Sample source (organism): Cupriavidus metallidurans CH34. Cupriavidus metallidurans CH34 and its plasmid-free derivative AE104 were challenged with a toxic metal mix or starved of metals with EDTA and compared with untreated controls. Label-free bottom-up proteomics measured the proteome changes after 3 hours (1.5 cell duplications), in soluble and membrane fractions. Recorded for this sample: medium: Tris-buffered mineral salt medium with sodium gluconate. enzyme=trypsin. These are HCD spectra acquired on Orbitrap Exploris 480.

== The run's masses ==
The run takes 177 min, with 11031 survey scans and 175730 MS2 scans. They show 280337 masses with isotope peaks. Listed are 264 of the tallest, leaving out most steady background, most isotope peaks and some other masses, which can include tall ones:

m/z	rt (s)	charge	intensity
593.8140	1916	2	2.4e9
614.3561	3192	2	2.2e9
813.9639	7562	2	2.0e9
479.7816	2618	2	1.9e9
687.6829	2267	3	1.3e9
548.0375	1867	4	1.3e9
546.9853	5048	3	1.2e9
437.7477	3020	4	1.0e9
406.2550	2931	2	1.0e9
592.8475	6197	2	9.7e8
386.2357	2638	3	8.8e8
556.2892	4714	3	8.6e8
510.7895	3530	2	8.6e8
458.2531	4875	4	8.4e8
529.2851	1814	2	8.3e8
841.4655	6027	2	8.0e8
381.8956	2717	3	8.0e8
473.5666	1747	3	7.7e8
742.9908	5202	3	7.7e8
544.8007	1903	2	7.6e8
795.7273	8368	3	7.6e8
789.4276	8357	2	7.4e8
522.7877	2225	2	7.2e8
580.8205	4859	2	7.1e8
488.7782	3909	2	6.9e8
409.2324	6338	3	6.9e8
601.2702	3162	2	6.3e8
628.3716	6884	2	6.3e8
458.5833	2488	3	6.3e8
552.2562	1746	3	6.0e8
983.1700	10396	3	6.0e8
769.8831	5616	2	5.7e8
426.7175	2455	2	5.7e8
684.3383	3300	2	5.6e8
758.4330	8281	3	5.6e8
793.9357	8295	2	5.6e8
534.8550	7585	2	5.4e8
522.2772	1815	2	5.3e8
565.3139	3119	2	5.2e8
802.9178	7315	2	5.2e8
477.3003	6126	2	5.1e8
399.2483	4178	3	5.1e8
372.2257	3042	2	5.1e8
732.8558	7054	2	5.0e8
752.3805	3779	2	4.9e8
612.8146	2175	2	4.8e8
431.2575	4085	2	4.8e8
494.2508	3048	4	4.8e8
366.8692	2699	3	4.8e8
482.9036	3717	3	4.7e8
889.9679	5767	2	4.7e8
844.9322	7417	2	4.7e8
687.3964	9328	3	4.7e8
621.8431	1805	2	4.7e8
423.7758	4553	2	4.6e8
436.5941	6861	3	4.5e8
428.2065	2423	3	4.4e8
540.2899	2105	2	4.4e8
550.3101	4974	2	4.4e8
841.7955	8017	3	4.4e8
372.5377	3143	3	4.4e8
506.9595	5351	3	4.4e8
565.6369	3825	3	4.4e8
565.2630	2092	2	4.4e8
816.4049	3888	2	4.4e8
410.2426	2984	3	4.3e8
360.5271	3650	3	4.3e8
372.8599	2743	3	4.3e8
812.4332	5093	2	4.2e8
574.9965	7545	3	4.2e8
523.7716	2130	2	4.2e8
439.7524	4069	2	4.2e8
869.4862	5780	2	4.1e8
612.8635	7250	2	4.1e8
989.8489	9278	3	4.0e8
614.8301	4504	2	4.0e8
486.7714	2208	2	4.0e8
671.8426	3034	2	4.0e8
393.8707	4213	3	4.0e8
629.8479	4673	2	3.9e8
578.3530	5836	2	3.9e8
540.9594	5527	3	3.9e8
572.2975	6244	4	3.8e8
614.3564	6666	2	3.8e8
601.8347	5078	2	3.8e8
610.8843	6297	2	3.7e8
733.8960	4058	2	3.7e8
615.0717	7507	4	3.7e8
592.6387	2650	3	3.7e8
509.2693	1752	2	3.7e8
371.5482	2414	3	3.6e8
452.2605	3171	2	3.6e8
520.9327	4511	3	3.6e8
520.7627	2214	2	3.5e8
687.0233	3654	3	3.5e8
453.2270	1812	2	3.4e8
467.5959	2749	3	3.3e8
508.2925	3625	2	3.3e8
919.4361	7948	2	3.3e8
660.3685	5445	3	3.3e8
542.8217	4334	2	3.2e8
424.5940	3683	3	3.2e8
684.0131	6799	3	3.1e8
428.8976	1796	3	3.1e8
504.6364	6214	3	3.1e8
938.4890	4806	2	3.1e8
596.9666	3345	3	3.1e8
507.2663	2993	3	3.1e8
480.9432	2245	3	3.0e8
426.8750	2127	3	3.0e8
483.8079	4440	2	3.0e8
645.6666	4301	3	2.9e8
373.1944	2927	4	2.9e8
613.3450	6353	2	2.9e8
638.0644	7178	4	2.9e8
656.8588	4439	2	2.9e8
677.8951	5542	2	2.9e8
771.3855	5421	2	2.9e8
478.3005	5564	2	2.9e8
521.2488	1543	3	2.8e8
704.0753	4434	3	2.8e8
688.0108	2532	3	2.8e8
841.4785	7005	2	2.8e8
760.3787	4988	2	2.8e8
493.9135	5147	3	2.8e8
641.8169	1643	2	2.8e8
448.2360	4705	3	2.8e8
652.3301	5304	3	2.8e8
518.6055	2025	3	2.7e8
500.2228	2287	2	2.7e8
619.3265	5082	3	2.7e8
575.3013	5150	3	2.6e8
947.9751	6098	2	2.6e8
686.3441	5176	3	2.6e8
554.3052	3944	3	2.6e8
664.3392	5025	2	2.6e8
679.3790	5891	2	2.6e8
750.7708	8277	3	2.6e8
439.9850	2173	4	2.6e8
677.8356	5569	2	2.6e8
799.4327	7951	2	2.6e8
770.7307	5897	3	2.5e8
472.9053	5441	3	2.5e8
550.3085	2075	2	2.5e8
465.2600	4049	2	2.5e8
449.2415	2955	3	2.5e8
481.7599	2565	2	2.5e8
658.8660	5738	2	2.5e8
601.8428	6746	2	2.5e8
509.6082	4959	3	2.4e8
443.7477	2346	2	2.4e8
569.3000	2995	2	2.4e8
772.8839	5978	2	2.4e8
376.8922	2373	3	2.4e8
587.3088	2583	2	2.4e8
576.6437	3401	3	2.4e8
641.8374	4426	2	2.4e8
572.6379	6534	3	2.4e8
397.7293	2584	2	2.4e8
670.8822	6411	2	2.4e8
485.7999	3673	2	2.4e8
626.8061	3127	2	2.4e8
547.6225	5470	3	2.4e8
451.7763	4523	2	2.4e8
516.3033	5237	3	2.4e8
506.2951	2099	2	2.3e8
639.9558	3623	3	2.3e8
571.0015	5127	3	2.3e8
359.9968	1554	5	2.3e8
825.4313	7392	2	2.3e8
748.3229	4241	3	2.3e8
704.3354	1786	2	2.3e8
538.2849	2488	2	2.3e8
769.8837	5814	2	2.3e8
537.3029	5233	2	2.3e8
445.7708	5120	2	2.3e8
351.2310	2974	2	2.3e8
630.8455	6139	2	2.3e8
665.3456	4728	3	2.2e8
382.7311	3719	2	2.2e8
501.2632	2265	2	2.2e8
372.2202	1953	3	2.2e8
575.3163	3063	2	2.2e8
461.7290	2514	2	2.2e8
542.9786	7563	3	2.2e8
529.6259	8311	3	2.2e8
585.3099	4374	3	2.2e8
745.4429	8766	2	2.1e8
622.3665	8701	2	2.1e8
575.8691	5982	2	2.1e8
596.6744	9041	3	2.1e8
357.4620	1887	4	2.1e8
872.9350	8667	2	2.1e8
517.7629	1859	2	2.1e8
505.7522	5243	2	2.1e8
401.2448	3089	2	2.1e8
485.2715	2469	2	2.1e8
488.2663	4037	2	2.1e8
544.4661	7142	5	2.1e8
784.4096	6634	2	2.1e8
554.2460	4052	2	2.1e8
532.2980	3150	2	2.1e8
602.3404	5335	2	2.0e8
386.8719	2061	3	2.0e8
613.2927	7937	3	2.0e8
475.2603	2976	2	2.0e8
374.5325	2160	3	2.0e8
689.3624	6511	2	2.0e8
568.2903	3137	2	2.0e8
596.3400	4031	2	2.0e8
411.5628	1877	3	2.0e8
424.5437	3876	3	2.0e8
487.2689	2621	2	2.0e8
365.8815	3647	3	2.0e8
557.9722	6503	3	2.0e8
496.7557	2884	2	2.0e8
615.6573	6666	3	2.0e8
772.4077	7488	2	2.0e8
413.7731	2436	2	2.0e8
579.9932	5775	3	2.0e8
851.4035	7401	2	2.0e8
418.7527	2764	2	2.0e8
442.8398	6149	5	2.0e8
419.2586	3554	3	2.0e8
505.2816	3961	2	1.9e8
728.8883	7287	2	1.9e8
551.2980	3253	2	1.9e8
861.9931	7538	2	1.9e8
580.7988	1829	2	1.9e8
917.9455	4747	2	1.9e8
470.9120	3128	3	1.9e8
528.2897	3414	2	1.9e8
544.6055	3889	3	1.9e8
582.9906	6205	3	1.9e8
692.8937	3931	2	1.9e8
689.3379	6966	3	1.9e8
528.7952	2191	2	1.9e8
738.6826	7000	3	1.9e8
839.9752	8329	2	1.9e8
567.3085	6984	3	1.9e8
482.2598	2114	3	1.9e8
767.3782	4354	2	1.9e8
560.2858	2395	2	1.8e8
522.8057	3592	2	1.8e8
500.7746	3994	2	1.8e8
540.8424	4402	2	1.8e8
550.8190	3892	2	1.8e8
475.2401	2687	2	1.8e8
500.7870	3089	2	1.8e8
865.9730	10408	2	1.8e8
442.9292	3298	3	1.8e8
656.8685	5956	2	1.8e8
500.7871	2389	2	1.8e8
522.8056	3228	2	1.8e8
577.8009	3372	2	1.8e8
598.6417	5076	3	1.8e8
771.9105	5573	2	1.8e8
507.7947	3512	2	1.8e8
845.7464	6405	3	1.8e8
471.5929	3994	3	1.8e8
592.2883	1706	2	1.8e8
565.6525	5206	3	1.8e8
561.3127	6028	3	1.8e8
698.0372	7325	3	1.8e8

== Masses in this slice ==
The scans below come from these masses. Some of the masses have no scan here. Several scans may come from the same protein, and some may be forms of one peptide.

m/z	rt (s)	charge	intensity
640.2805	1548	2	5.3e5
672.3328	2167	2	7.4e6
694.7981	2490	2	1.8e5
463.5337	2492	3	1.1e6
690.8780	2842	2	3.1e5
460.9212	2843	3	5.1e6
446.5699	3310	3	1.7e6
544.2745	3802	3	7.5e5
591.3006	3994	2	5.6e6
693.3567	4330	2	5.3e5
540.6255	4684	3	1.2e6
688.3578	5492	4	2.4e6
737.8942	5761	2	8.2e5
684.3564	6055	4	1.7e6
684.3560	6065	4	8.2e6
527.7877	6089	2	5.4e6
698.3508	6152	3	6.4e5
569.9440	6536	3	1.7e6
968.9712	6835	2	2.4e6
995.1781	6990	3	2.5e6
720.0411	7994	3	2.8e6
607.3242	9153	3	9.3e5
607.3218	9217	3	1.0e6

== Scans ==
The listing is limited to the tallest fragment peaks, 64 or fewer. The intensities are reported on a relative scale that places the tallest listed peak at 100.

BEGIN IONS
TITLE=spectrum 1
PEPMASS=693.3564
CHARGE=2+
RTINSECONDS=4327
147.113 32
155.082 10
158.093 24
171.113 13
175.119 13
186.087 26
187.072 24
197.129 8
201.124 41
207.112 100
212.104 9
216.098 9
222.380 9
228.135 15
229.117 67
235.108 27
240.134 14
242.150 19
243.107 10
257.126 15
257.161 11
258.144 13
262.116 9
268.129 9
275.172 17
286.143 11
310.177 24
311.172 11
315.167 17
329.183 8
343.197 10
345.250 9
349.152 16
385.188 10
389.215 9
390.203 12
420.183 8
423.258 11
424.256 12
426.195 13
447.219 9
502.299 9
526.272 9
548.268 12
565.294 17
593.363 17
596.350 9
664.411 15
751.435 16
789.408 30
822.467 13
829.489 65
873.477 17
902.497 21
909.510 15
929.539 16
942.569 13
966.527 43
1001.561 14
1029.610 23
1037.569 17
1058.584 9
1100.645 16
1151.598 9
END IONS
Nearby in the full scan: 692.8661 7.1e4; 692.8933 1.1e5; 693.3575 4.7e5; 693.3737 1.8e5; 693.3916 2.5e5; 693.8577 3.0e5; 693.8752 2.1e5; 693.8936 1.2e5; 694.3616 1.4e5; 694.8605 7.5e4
Interpreted peaks:
y1 147.11
y2 310.18
y3 423.26
y5 593.36
y6 664.41
y7 751.44
y8 822.47
y9 909.51
y10 966.53
y11 1037.57
y12 1151.60
b2 235.11
b3 349.15
b4 420.18
a2 207.11
int(AGS) 216.10
int(AGL) 242.15
int(NAG) 243.11
int(SAGL) 329.18
Proposed peptide: SFNAGSASAGLLYK, 0.99

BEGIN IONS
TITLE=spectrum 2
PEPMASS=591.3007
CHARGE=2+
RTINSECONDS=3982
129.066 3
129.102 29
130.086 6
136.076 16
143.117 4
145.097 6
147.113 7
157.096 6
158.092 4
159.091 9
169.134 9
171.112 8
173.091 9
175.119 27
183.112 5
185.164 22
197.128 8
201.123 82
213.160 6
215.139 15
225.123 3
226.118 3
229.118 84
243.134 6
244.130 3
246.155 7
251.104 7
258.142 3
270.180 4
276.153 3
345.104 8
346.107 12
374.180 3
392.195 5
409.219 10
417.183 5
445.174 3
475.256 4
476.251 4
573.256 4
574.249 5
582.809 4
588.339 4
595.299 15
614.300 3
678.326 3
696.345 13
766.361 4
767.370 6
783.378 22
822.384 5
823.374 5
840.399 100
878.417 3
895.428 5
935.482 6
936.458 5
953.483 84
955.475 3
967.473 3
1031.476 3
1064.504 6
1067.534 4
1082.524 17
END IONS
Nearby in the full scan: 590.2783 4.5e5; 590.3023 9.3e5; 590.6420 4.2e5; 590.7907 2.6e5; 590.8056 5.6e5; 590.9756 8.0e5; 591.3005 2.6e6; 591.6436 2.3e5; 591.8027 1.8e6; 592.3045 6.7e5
Interpreted peaks:
y1 175.12
y2 246.16
y3 409.22
y4 595.30
y5 696.35
y6 783.38
y6++ 392.20
y7 840.40
y8 953.48
y9 1082.52
b2 229.12
y1-NH3 158.09
y7-H2O 822.38
y7-NH3 823.37
a2 201.12
int(IG-CO) 143.12
int(IG) 171.11
int(EI-CO) 215.14
int(EI-H2O) 225.12
int(EI) 243.13
int(IGS) 258.14
imm Y 136.08
imm W 159.09
Proposed peptide: VEIGSTWYAR, 0.99

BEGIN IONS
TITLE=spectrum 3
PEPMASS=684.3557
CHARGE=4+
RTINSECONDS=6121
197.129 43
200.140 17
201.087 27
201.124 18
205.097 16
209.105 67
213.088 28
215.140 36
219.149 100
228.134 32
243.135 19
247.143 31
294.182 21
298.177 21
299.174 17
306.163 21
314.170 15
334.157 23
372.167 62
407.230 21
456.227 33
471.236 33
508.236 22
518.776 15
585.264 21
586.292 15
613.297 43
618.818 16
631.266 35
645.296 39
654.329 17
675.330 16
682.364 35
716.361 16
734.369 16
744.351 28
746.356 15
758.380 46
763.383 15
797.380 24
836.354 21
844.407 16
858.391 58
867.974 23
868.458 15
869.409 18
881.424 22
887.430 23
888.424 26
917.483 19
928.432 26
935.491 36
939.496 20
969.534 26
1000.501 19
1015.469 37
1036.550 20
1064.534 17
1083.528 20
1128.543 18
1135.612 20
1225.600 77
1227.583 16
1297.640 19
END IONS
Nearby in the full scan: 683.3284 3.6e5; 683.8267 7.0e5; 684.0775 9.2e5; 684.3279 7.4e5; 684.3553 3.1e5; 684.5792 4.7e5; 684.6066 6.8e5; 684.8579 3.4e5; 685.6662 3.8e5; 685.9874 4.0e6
Interpreted peaks:
y6 682.36
y7 797.38
y8 928.43
y9 1015.47
y9++ 508.24
y10 1128.54
y11 1225.60
y11++ 613.30
b2 247.14
b13-H2O++ 654.33
a2 219.15
int(PVT) 298.18
Proposed peptide: FVQPVTLSGSHATLAPLSMDHAEGLR, 0.90

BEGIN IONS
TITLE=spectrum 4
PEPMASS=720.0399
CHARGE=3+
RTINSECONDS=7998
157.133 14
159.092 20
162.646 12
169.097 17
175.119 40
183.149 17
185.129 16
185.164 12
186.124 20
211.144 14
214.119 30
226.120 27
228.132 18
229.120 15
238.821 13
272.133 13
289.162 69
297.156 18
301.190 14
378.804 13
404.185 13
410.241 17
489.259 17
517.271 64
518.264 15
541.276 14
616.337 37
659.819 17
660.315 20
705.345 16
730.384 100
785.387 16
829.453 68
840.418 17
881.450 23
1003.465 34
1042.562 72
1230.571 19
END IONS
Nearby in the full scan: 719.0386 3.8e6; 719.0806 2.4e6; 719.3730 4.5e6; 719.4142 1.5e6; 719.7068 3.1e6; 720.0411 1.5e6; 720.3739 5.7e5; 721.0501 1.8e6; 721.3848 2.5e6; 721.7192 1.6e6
Interpreted peaks:
y1 175.12
y2 289.16
y3 404.19
y4 517.27
y5 616.34
y6 730.38
y7 829.45
y10 1042.56
b3 226.12
b4 297.16
b5 410.24
b6 541.28
b11 1003.47
b14 1230.57
y2-NH3 272.13
int(AL-CO) 157.13
int(PA) 169.10
int(AL) 185.13
int(VN-CO) 186.12
int(VN) 214.12
int(LGG) 228.13
int(ID) 229.12
Proposed peptide: GPAALMYGGNALGGVVNVIDNR, 0.99

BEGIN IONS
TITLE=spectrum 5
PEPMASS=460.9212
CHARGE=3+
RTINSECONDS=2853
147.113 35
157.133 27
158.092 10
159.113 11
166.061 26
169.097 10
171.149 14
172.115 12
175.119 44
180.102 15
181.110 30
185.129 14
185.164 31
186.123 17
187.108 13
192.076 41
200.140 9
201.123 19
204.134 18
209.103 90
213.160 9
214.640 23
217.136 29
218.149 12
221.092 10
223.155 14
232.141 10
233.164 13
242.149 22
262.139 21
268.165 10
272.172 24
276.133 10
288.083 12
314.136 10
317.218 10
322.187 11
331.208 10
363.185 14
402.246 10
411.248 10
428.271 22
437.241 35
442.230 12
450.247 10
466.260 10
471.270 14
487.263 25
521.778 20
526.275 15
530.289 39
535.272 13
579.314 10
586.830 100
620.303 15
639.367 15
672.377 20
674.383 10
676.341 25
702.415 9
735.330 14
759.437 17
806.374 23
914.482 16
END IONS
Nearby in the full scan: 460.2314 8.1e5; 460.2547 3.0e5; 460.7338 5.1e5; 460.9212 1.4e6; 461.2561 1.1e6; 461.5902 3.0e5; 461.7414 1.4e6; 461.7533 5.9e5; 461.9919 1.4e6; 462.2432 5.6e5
Interpreted peaks:
y1 175.12
y2 272.17
y3 428.27
y3++ 214.64
y7++ 466.26
y8++ 530.29
y9++ 586.83
y10+++ 437.24
b2 209.10
b3 322.19
b4 450.25
y1-NH3 158.09
y3-NH3 411.25
y4-NH3 526.28
y7-NH3 914.48
y8-NH3++ 521.78
a2 181.11
int(LQ) 242.15
int(QF) 276.13
Proposed peptide: AHLQFQLDRPR, 0.99

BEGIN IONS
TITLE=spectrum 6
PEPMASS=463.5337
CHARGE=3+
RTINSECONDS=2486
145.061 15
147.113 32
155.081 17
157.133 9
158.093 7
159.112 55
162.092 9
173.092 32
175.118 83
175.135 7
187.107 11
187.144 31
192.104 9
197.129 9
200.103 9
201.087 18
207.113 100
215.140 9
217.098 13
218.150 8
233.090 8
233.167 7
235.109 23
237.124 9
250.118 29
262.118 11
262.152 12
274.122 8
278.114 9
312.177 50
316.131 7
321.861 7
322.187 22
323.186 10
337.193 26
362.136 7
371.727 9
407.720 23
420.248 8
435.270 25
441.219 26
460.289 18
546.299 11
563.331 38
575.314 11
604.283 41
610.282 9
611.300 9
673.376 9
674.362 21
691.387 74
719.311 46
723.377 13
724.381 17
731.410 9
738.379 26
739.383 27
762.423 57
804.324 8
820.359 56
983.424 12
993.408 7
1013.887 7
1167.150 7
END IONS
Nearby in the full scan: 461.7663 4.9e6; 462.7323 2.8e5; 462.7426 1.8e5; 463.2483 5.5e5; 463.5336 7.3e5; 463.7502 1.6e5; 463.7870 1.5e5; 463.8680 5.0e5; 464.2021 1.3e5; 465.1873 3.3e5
Interpreted peaks:
y1 175.12
y2 312.18
y3 441.22
y4 604.28
y5 719.31
y6 820.36
y7 983.42
b2 145.06
y1-NH3 158.09
b3-H2O 274.12
Proposed peptide: GSFNYTDYEHR, 0.99

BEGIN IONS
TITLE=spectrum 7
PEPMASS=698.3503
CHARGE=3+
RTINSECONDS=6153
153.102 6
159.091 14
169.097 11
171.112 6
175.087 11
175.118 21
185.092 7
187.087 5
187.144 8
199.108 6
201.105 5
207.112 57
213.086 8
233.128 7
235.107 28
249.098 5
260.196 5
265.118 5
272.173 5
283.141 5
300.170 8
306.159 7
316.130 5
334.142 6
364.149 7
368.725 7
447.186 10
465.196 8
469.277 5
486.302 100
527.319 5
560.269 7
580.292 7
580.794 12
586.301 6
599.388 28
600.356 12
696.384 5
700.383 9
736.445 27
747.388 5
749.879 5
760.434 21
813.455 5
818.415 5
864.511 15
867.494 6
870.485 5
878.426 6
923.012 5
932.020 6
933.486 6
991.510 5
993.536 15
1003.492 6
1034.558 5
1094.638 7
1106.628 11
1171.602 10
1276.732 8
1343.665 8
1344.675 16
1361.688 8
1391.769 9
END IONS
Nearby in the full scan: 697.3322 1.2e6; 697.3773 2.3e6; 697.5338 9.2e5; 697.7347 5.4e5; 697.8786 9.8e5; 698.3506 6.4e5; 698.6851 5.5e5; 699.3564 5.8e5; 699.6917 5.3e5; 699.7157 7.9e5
Interpreted peaks:
y1 175.12
y8 933.49
y10++ 580.29
y12 1343.67
b2 300.17
a2 272.17
imm W 159.09
Proposed peptide: LWYTSVPSPEGMEAEIKR, 0.90

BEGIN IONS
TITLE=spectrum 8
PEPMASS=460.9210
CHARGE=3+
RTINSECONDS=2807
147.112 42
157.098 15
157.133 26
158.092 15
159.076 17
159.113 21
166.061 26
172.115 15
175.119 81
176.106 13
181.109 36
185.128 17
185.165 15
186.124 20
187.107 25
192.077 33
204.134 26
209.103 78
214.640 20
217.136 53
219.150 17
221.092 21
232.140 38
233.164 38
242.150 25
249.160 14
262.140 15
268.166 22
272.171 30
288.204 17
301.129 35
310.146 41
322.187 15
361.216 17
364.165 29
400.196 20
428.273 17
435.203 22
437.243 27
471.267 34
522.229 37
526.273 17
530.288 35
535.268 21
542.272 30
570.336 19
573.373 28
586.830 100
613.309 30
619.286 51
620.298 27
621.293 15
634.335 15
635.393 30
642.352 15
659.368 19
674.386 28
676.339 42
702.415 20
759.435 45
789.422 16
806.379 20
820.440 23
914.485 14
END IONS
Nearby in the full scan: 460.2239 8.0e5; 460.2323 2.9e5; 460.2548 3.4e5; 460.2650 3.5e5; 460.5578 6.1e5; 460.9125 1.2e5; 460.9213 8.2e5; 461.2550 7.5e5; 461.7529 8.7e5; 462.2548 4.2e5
The same precursor as scan 5. Shared peaks include that scan's b3, y1, y2, y3, y3++, y8++, y9++ and y10+++.
Interpreted peaks:
y1 175.12
y2 272.17
y3 428.27
y3++ 214.64
y8++ 530.29
y9++ 586.83
y10+++ 437.24
b2 209.10
b3 322.19
y1-NH3 158.09
y4-NH3 526.27
y7-NH3 914.49
b7-H2O 820.44
a2 181.11
Proposed peptide: AHLQFQLDRPR, 0.99

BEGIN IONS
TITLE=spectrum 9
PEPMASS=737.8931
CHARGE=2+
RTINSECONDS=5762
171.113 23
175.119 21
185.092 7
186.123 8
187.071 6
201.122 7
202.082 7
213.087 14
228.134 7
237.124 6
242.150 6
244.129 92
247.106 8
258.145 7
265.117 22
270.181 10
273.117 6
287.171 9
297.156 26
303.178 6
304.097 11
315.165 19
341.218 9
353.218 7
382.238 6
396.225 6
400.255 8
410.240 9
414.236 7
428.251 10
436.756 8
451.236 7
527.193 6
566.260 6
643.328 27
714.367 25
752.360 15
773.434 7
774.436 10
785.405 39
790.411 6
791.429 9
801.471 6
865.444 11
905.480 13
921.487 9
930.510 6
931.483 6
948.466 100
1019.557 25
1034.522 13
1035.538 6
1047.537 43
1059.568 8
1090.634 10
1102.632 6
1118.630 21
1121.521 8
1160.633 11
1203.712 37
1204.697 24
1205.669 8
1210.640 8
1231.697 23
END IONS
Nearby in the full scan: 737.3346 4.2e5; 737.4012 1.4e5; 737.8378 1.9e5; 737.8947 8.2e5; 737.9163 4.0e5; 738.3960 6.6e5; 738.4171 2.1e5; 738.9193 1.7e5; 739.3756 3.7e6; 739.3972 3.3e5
Interpreted peaks:
y1 175.12
y3 303.18
y6 643.33
y7 714.37
y8 785.41
y9 948.47
y10 1047.54
y11 1160.63
b2 171.11
b3 228.13
b4 315.17
b5 428.25
b4-H2O 297.16
b5-H2O 410.24
a4 287.17
a5 400.26
int(GGS) 202.08
int(GSL) 258.15
Proposed peptide: LGGSLVYAAGPWGAR, 0.99

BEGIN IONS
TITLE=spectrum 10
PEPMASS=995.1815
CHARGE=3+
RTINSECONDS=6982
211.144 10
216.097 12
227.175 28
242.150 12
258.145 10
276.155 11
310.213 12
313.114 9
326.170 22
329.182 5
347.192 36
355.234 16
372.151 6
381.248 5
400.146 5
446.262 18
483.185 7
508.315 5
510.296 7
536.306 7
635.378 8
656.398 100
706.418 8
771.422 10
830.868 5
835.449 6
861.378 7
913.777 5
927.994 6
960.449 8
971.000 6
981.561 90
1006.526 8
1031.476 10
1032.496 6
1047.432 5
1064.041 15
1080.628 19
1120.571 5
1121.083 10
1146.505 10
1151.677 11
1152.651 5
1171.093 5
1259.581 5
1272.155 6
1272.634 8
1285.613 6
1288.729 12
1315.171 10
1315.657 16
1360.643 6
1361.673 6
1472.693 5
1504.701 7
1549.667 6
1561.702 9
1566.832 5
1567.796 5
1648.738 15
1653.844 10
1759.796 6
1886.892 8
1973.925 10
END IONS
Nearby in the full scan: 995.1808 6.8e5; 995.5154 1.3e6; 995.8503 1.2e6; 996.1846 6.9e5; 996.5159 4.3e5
Interpreted peaks:
y2 276.16
y3 347.19
y4 446.26
y6 656.40
y7 771.42
y9 981.56
y10 1080.63
y11 1151.68
y12 1288.73
y14 1566.83
y15 1653.84
y18++ 971.00
y19++ 1006.53
y20++ 1064.04
y21++ 1120.57
y22++ 1171.09
y26++ 1315.17
b2 227.18
b3 355.23
y2-H2O 258.15
y3-H2O 329.18
b19-NH3 1886.89
int(PI) 211.14
int(QS) 216.10
int(LQ) 242.15
int(VPI) 310.21
int(PID) 326.17
int(AVPI) 381.25
int(PIDPL) 536.31
int(PIDPLV) 635.38
Proposed peptide: LLQSGGSTLDASSLSYDHAVPIDPLVAEK, 0.99

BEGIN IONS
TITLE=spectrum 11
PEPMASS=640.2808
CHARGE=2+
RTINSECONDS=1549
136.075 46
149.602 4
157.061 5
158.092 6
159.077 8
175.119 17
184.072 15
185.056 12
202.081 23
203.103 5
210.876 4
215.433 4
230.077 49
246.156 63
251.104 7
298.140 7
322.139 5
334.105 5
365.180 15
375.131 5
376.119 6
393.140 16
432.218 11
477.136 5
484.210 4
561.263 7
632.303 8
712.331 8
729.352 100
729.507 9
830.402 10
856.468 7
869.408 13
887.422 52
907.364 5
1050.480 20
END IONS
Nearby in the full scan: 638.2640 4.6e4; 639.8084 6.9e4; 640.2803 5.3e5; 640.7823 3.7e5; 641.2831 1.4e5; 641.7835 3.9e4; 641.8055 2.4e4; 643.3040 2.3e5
Interpreted peaks:
y1 175.12
y2 246.16
y4 432.22
y5 561.26
y6 632.30
y7 729.35
y7++ 365.18
y8 830.40
y9 887.42
y10 1050.48
b2 230.08
b3 393.14
y1-NH3 158.09
y7-NH3 712.33
y9-H2O 869.41
b3-H2O 375.13
a2 202.08
int(GT) 159.08
int(PAE) 298.14
int(YGT) 322.14
imm Y 136.08
Proposed peptide: NDYGTPAEADAR, 0.99

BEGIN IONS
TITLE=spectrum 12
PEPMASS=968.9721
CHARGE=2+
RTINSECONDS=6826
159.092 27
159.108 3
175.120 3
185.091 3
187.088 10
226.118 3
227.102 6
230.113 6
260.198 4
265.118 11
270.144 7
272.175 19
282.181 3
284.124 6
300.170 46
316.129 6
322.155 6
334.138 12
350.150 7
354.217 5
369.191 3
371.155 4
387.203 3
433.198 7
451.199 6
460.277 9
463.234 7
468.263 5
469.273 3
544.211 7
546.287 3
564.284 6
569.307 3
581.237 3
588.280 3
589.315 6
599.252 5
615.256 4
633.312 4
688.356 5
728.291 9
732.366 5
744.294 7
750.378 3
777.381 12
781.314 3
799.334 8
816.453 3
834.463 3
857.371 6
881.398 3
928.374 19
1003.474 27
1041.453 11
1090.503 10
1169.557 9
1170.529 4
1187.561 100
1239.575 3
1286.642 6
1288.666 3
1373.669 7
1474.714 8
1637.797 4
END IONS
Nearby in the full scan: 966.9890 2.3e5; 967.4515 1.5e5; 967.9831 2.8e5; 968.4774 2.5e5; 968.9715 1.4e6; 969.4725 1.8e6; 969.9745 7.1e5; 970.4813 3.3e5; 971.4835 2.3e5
Against scan 7, the neutral mass is about 156.10 Da lighter. Shared peaks include that scan's b2. Shifted by that mass: scan 7's y8 to 777.38 (y7 here), y12 to 1187.56 (y11 here).
Interpreted peaks:
y2 260.20
y4 460.28
y5 589.32
y7 777.38
y9 1003.47
y10 1090.50
y11 1187.56
y12 1286.64
y13 1373.67
y14 1474.71
y15 1637.80
b2 300.17
b3 463.23
b4 564.28
b6 750.38
y11-H2O 1169.56
y11-NH3 1170.53
b5-H2O 633.31
b6-H2O 732.37
a2 272.18
int(PS) 185.09
int(PE) 227.10
int(YT) 265.12
int(PEG) 284.12
int(WY-CO) 322.16
int(WY) 350.15
int(SPEG) 371.16
int(WYT) 451.20
int(PEGME) 544.21
int(PSPEGM) 599.25
imm W 159.09
Proposed peptide: LWYTSVPSPEGMEAEIK, 0.99

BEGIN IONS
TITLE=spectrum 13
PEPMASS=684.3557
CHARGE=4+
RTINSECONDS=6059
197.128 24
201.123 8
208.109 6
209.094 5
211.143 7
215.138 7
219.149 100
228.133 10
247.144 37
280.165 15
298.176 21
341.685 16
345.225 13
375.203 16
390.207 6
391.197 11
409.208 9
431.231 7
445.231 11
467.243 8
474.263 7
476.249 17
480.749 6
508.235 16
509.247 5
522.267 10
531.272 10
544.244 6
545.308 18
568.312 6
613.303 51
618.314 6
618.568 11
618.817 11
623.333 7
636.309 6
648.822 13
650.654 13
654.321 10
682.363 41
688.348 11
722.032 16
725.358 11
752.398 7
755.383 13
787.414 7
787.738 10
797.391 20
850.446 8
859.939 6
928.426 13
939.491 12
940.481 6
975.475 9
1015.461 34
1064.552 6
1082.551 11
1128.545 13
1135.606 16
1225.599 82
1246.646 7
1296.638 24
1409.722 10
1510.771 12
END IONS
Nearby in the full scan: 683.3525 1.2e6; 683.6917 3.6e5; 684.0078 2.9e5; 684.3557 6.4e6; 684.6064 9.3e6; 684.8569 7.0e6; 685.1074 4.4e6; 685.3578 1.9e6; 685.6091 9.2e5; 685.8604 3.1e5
Same precursor as scan 3. Recurring here: scan 3's y6, y7, y8, y9, y9++, y10, y11 and y11++.
Interpreted peaks:
y3 345.23
y4 474.26
y5 545.31
y6 682.36
y6++ 341.69
y7 797.39
y8 928.43
y9 1015.46
y9++ 508.24
y10 1128.55
y11 1225.60
y11++ 613.30
y11+++ 409.21
y12 1296.64
y12++ 648.82
y13 1409.72
y14 1510.77
y16++ 859.94
y19++ 975.48
y19+++ 650.65
y20+++ 688.35
y21++ 1082.55
y21+++ 722.03
b2 247.14
b3 375.20
a2 219.15
int(PV) 197.13
int(VT) 201.12
int(PL) 211.14
int(TL) 215.14
int(VQ) 228.13
int(PVT-H2O) 280.17
int(PVT) 298.18
int(PLSMD) 544.24
Proposed peptide: FVQPVTLSGSHATLAPLSMDHAEGLR, 0.99

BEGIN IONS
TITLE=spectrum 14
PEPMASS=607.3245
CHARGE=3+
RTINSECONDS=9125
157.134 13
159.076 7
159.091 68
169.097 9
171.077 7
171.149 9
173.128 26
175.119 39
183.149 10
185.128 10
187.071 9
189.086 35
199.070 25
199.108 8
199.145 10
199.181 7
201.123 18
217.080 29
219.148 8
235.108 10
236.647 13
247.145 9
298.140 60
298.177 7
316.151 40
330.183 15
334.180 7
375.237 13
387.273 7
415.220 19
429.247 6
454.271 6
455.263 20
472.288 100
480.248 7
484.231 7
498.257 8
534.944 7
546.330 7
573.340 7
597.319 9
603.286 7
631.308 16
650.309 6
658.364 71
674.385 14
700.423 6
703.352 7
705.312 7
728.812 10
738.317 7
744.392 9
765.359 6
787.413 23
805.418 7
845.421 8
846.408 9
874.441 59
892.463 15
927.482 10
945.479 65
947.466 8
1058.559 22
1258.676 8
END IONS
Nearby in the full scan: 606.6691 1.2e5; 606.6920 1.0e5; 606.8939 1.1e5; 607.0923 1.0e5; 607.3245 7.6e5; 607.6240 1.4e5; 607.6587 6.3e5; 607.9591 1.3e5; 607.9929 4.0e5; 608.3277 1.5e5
Interpreted peaks:
y1 175.12
y3 375.24
y4 472.29
y4++ 236.65
y5 658.36
y6 787.41
y7 874.44
y8 945.48
y9 1058.56
y11 1258.68
b2 217.08
b3 316.15
b4 415.22
y4-H2O 454.27
y4-NH3 455.26
y8-H2O 927.48
b2-H2O 199.07
b3-H2O 298.14
b6-H2O 631.31
b7-H2O 744.39
a2 189.09
int(IA-CO) 157.13
int(AS) 159.08
int(VV-CO) 171.15
int(TV-CO) 173.13
int(IA) 185.13
int(PT) 199.11
int(VV) 199.15
int(TV) 201.12
int(VF-CO) 219.15
int(FS) 235.11
int(VF) 247.15
int(PTV) 298.18
imm W 159.09
Proposed peptide: DTVVFSIIASEWPTVR, 0.99

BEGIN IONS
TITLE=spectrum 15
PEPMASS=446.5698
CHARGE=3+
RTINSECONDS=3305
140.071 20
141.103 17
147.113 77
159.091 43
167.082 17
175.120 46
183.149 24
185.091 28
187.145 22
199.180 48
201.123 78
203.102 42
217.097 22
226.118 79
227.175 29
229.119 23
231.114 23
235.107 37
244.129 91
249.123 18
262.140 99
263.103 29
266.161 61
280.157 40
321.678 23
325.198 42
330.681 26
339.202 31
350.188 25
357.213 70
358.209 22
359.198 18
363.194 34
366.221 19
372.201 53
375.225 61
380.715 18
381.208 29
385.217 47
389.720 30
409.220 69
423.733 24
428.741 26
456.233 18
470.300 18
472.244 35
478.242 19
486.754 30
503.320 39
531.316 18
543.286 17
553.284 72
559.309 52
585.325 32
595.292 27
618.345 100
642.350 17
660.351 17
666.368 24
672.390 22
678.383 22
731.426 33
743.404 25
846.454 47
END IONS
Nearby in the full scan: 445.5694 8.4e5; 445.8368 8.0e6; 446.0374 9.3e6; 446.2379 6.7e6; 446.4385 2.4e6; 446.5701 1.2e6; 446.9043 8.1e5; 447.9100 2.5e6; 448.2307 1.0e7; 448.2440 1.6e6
Relative to scan 2, the neutral mass is about 156.10 Da heavier. Shared peaks include that scan's y1, y3 and y4. Moved by the same mass: that scan's b2 to 385.22 (b3 here).
Interpreted peaks:
y1 175.12
y3 409.22
y4 595.29
b3 385.22
b6 642.35
b6++ 321.68
b7 743.40
b7++ 372.20
b7-H2O++ 363.19
b8-H2O++ 456.23
imm W 159.09
Proposed peptide: RVEIGSTWYAR, 0.95

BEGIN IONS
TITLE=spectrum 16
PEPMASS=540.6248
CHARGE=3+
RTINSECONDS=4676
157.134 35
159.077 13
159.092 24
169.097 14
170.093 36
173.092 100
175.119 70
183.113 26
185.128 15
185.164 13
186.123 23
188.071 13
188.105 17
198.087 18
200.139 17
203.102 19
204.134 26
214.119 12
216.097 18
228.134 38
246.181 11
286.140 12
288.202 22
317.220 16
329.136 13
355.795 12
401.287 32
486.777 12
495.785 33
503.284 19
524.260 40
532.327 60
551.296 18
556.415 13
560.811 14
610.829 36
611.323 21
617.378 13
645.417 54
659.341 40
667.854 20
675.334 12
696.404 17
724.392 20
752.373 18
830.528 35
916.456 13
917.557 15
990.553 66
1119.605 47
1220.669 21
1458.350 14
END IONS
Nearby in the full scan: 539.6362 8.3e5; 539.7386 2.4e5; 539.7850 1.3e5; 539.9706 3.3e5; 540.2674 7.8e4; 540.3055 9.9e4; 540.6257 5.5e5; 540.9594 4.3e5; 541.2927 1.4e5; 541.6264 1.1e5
Interpreted peaks:
y1 175.12
y2 288.20
y3 401.29
y4 532.33
y5 645.42
y6 830.53
y7 990.55
y7++ 495.79
y8 1119.61
y9 1220.67
y9++ 610.83
y10++ 667.85
y11++ 724.39
b2 173.09
y8-H2O++ 551.30
y10-NH3++ 659.34
int(AL-CO) 157.13
int(AL) 185.13
int(NT-CO) 188.11
int(NT-H2O) 198.09
int(LN-CO) 200.14
int(NT) 216.10
int(LN) 228.13
Proposed peptide: TALNTEC[+57.0215]K[+57.0215]LMLLR, 0.90

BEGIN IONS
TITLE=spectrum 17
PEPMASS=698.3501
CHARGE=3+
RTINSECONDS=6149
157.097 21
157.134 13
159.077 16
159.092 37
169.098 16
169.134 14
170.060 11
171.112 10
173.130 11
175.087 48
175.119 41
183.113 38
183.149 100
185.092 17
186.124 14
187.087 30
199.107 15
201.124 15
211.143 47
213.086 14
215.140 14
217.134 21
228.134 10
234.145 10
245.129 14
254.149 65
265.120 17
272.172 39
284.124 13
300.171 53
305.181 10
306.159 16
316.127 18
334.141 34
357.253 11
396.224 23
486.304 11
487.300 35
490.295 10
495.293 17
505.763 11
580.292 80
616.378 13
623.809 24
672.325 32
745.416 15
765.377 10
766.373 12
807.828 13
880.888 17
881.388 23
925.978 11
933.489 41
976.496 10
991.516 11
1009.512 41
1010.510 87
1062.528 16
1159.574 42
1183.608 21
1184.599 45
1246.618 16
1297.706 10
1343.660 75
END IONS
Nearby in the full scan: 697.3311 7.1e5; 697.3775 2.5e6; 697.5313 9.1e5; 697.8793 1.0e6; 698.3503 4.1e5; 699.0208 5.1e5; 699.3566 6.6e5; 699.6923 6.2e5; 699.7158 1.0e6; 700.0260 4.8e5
The same precursor as scan 7 and at about the same time. Shared peaks include that scan's b2, y1, y8, y10++ and y12.
Interpreted peaks:
y1 175.12
y5 616.38
y6 745.42
y8 933.49
y9 1062.53
y10 1159.57
y10++ 580.29
y11 1246.62
y11++ 623.81
y12 1343.66
y12++ 672.33
y14++ 765.38
b2 300.17
a2 272.17
int(PEG) 284.12
imm W 159.09
Proposed peptide: LWYTSVPSPEGMEAEIKR, 0.99

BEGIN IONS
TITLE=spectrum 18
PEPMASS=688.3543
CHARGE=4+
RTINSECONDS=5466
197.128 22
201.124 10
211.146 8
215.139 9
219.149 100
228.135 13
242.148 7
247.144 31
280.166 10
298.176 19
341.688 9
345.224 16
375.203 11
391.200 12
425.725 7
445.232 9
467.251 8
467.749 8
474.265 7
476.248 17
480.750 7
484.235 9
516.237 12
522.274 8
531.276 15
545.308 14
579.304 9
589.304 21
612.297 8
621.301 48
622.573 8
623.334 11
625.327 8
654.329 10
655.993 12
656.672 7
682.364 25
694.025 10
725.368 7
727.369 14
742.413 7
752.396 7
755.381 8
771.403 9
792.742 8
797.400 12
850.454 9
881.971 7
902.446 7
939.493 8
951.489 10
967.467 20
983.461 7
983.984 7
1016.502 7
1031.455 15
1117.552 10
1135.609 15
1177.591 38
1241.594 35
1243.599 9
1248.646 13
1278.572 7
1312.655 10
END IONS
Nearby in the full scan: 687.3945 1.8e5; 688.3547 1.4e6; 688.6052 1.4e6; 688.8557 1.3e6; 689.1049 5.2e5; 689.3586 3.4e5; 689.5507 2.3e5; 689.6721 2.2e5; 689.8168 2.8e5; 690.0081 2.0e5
Relative to scan 3, this peptide measures about 15.99 Da heavier. Shared peaks include scan 3's b2 and y6. Moved by the same mass, divided by the ion's charge: that scan's y9 to 1031.46, y9++ to 516.24, y11 to 1241.59, y11++ to 621.30.
Interpreted peaks:
y3 345.22
y4 474.27
y5 545.31
y6 682.36
y6++ 341.69
y7 797.40
y9 1031.46
y9++ 516.24
y11 1241.59
y11++ 621.30
y12 1312.66
y19++ 983.46
y19+++ 655.99
y21+++ 727.37
y23+++ 792.74
b2 247.14
b3 375.20
y9-CH4SO 967.47
y9-CH4SO++ 484.24
y11-CH4SO 1177.59
y11-CH4SO++ 589.30
y11-H2O++ 612.30
y14-NH3++ 755.38
y17-H2O++ 902.45
b11-H2O 1135.61
b13-H2O++ 654.33
a2 219.15
int(PV) 197.13
int(VT) 201.12
int(PL) 211.15
int(TL) 215.14
int(VQ) 228.14
int(PVT-H2O) 280.17
int(PVT) 298.18
Proposed peptide: FVQPVTLSGSHATLAPLSM[+15.9949]DHAEGLR, 0.90

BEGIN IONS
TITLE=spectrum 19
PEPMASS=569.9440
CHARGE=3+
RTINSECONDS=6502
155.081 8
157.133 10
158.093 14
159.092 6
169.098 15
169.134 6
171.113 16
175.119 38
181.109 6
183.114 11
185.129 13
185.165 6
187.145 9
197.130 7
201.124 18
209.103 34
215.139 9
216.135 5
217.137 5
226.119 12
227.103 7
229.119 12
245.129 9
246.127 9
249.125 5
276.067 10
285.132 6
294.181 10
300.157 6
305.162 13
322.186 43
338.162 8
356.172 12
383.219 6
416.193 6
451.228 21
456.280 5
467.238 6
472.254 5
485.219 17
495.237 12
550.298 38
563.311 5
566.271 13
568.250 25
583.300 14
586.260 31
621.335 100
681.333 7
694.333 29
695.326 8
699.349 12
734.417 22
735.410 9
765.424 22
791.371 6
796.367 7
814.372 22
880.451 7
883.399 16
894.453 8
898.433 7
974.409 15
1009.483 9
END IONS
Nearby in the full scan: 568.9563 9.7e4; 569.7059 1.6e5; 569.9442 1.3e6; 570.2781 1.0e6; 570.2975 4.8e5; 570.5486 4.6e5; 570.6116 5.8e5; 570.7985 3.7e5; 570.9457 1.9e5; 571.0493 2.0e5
Interpreted peaks:
y1 175.12
y2 322.19
y3 451.23
y3++ 226.12
y4 550.30
y5 621.34
y6 734.42
y7 894.45
y8 1009.48
b2 209.10
b3 356.17
b4 485.22
b5 586.26
b6 699.35
b7 814.37
b8 974.41
y1-NH3 158.09
y2-NH3 305.16
b3-H2O 338.16
b5-H2O 568.25
b6-H2O 681.33
b7-H2O 796.37
a2 181.11
int(IA-CO) 157.13
int(AV) 171.11
int(IA) 185.13
int(TL-CO) 187.15
int(TL-H2O) 197.13
int(LD-CO) 201.12
int(TL) 215.14
int(LD) 229.12
int(DC[+57.0215]) 276.07
int(AVE) 300.16
Proposed peptide: HAFETLDC[+57.0215]IAVEFR, 0.99

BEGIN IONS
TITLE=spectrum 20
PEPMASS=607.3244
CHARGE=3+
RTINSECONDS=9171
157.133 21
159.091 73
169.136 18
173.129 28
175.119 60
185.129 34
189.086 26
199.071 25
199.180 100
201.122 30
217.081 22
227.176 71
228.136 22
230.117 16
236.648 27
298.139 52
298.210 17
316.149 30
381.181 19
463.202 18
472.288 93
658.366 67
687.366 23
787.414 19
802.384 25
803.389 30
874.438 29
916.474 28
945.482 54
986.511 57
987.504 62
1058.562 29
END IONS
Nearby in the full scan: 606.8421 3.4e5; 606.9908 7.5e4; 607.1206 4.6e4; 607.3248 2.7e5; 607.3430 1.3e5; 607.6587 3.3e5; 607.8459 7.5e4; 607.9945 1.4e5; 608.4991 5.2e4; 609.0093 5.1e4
Same precursor as scan 14. The peaks in common include that scan's y1, y4, y4++, y5, y6, y7, y8 and y9.
Interpreted peaks:
y1 175.12
y4 472.29
y4++ 236.65
y5 658.37
y6 787.41
y7 874.44
y8 945.48
y9 1058.56
b2 217.08
b3 316.15
y4-NH3++ 228.14
b2-H2O 199.07
b3-H2O 298.14
a2 189.09
int(IA-CO) 157.13
int(TV-CO) 173.13
int(IA) 185.13
int(II-CO) 199.18
int(TV) 201.12
int(II) 227.18
int(IIA) 298.21
imm W 159.09
Proposed peptide: DTVVFSIIASEWPTVR, 0.99

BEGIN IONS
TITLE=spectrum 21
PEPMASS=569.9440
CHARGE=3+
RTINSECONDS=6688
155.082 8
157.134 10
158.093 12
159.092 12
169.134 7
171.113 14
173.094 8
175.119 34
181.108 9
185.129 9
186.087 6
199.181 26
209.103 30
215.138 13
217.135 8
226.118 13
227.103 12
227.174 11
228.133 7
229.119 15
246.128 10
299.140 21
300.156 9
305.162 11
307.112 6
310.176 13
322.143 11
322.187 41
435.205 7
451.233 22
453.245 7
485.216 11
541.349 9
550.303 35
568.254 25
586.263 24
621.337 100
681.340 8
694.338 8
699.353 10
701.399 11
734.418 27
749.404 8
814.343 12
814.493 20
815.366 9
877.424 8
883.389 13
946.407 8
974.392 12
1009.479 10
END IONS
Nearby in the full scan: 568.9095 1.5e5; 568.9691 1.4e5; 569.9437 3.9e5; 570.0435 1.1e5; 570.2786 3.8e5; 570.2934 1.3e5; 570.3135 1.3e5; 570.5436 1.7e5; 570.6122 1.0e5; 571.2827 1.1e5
The same precursor as scan 19, but 3 min later. The peaks in common include scan 19's y1, y2, y3, y3++, y4, y5, y6 and y8.
Interpreted peaks:
y1 175.12
y2 322.19
y3 451.23
y3++ 226.12
y4 550.30
y5 621.34
y6 734.42
y8 1009.48
b2 209.10
b4 485.22
b5 586.26
b6 699.35
b8 974.39
y1-NH3 158.09
y2-NH3 305.16
y7-NH3 877.42
b5-H2O 568.25
b6-H2O 681.34
a2 181.11
a8 946.41
int(IA-CO) 157.13
int(AV) 171.11
int(IA) 185.13
int(TL) 215.14
int(LD) 229.12
int(AVE) 300.16
Proposed peptide: HAFETLDC[+57.0215]IAVEFR, 0.99

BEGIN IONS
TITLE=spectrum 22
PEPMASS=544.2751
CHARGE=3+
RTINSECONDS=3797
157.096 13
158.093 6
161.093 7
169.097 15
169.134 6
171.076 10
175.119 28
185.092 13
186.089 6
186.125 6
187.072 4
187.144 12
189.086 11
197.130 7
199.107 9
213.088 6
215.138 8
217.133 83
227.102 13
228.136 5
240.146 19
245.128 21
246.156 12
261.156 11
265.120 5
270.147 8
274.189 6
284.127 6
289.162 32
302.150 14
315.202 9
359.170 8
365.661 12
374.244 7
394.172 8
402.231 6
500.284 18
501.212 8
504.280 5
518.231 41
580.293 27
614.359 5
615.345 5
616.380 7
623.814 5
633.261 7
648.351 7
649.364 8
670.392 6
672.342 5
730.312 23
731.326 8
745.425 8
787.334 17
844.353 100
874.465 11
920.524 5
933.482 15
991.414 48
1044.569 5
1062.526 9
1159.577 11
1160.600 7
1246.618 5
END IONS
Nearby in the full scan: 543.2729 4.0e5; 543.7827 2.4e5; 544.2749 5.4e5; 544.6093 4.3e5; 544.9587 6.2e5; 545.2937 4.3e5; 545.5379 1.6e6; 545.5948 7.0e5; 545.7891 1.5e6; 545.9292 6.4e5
Compared with scan 17, this peptide measures about 462.22 Da lighter. The peaks in common include that scan's y5, y6, y8, y9, y10, y10++, y11 and y11++.
Interpreted peaks:
y1 175.12
y5 616.38
y6 745.43
y8 933.48
y9 1062.53
y10 1159.58
y10++ 580.29
y11 1246.62
y11++ 623.81
y12++ 672.34
b2 189.09
y1-NH3 158.09
b2-H2O 171.08
b3-H2O 270.15
a2 161.09
Proposed peptide: TSVPSPEGMEAEIKR, 0.99

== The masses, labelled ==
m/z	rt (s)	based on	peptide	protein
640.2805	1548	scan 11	NDYGTPAEADAR	Outer membrane receptor, TonB dependent (Q1LS67)
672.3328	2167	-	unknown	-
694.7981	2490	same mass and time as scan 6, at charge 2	GSFNYTDYEHR	Outer membrane receptor, TonB dependent (Q1LS67)
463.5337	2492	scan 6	GSFNYTDYEHR	Outer membrane receptor, TonB dependent (Q1LS67)
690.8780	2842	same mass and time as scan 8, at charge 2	AHLQFQLDRPR	N-acetyltransferase (GCN5-related) (Q1LPQ5)
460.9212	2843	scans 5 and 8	AHLQFQLDRPR	N-acetyltransferase (GCN5-related) (Q1LPQ5)
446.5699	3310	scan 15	RVEIGSTWYAR	N-acetyltransferase (GCN5-related) (Q1LPQ5)
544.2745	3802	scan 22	TSVPSPEGMEAEIKR	N-acetyltransferase (GCN5-related) (Q1LPQ5)
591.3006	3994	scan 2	VEIGSTWYAR	N-acetyltransferase (GCN5-related) (Q1LPQ5)
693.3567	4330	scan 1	SFNAGSASAGLLYK	Outer membrane receptor, TonB dependent (Q1LS67)
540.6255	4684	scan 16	TALNTEC[+57.0215]K[+57.0215]LMLLR	N-acetyltransferase (GCN5-related) (Q1LPQ5)
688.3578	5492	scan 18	FVQPVTLSGSHATLAPLSM[+15.9949]DHAEGLR	N-acetyltransferase (GCN5-related) (Q1LPQ5)
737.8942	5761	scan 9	LGGSLVYAAGPWGAR	Outer membrane receptor, TonB dependent (Q1LS67)
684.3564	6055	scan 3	FVQPVTLSGSHATLAPLSMDHAEGLR	N-acetyltransferase (GCN5-related) (Q1LPQ5)
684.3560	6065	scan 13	FVQPVTLSGSHATLAPLSMDHAEGLR	N-acetyltransferase (GCN5-related) (Q1LPQ5)
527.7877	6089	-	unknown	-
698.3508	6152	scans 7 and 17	LWYTSVPSPEGMEAEIKR	N-acetyltransferase (GCN5-related) (Q1LPQ5)
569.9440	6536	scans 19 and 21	HAFETLDC[+57.0215]IAVEFR	N-acetyltransferase (GCN5-related) (Q1LPQ5)
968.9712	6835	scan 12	LWYTSVPSPEGMEAEIK	N-acetyltransferase (GCN5-related) (Q1LPQ5)
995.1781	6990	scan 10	LLQSGGSTLDASSLSYDHAVPIDPLVAEK	Outer membrane receptor, TonB dependent (Q1LS67)
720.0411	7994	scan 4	GPAALMYGGNALGGVVNVIDNR	Outer membrane receptor, TonB dependent (Q1LS67)
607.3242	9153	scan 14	DTVVFSIIASEWPTVR	N-acetyltransferase (GCN5-related) (Q1LPQ5)
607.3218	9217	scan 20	DTVVFSIIASEWPTVR	N-acetyltransferase (GCN5-related) (Q1LPQ5)

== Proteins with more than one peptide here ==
- Scans 1, 4, 6, 9, 10 and 11: 6 peptides of Outer membrane receptor, TonB dependent (Rmet_0123, Q1LS67). These scans cover residues 127-155, 161-182, 294-305, 335-345, 450-463 and 625-639 of its 719 residues.
- Scans 2, 3, 5, 7, 8, 12, 13, 14, 15, 16, 17, 18, 19, 20, 21 and 22: 10 peptides of N-acetyltransferase (GCN5-related) (Rmet_0985, Q1LPQ5). These scans cover residues 4-29, 40-57, 94-104, 109-135 and 171-197 of its 197 residues.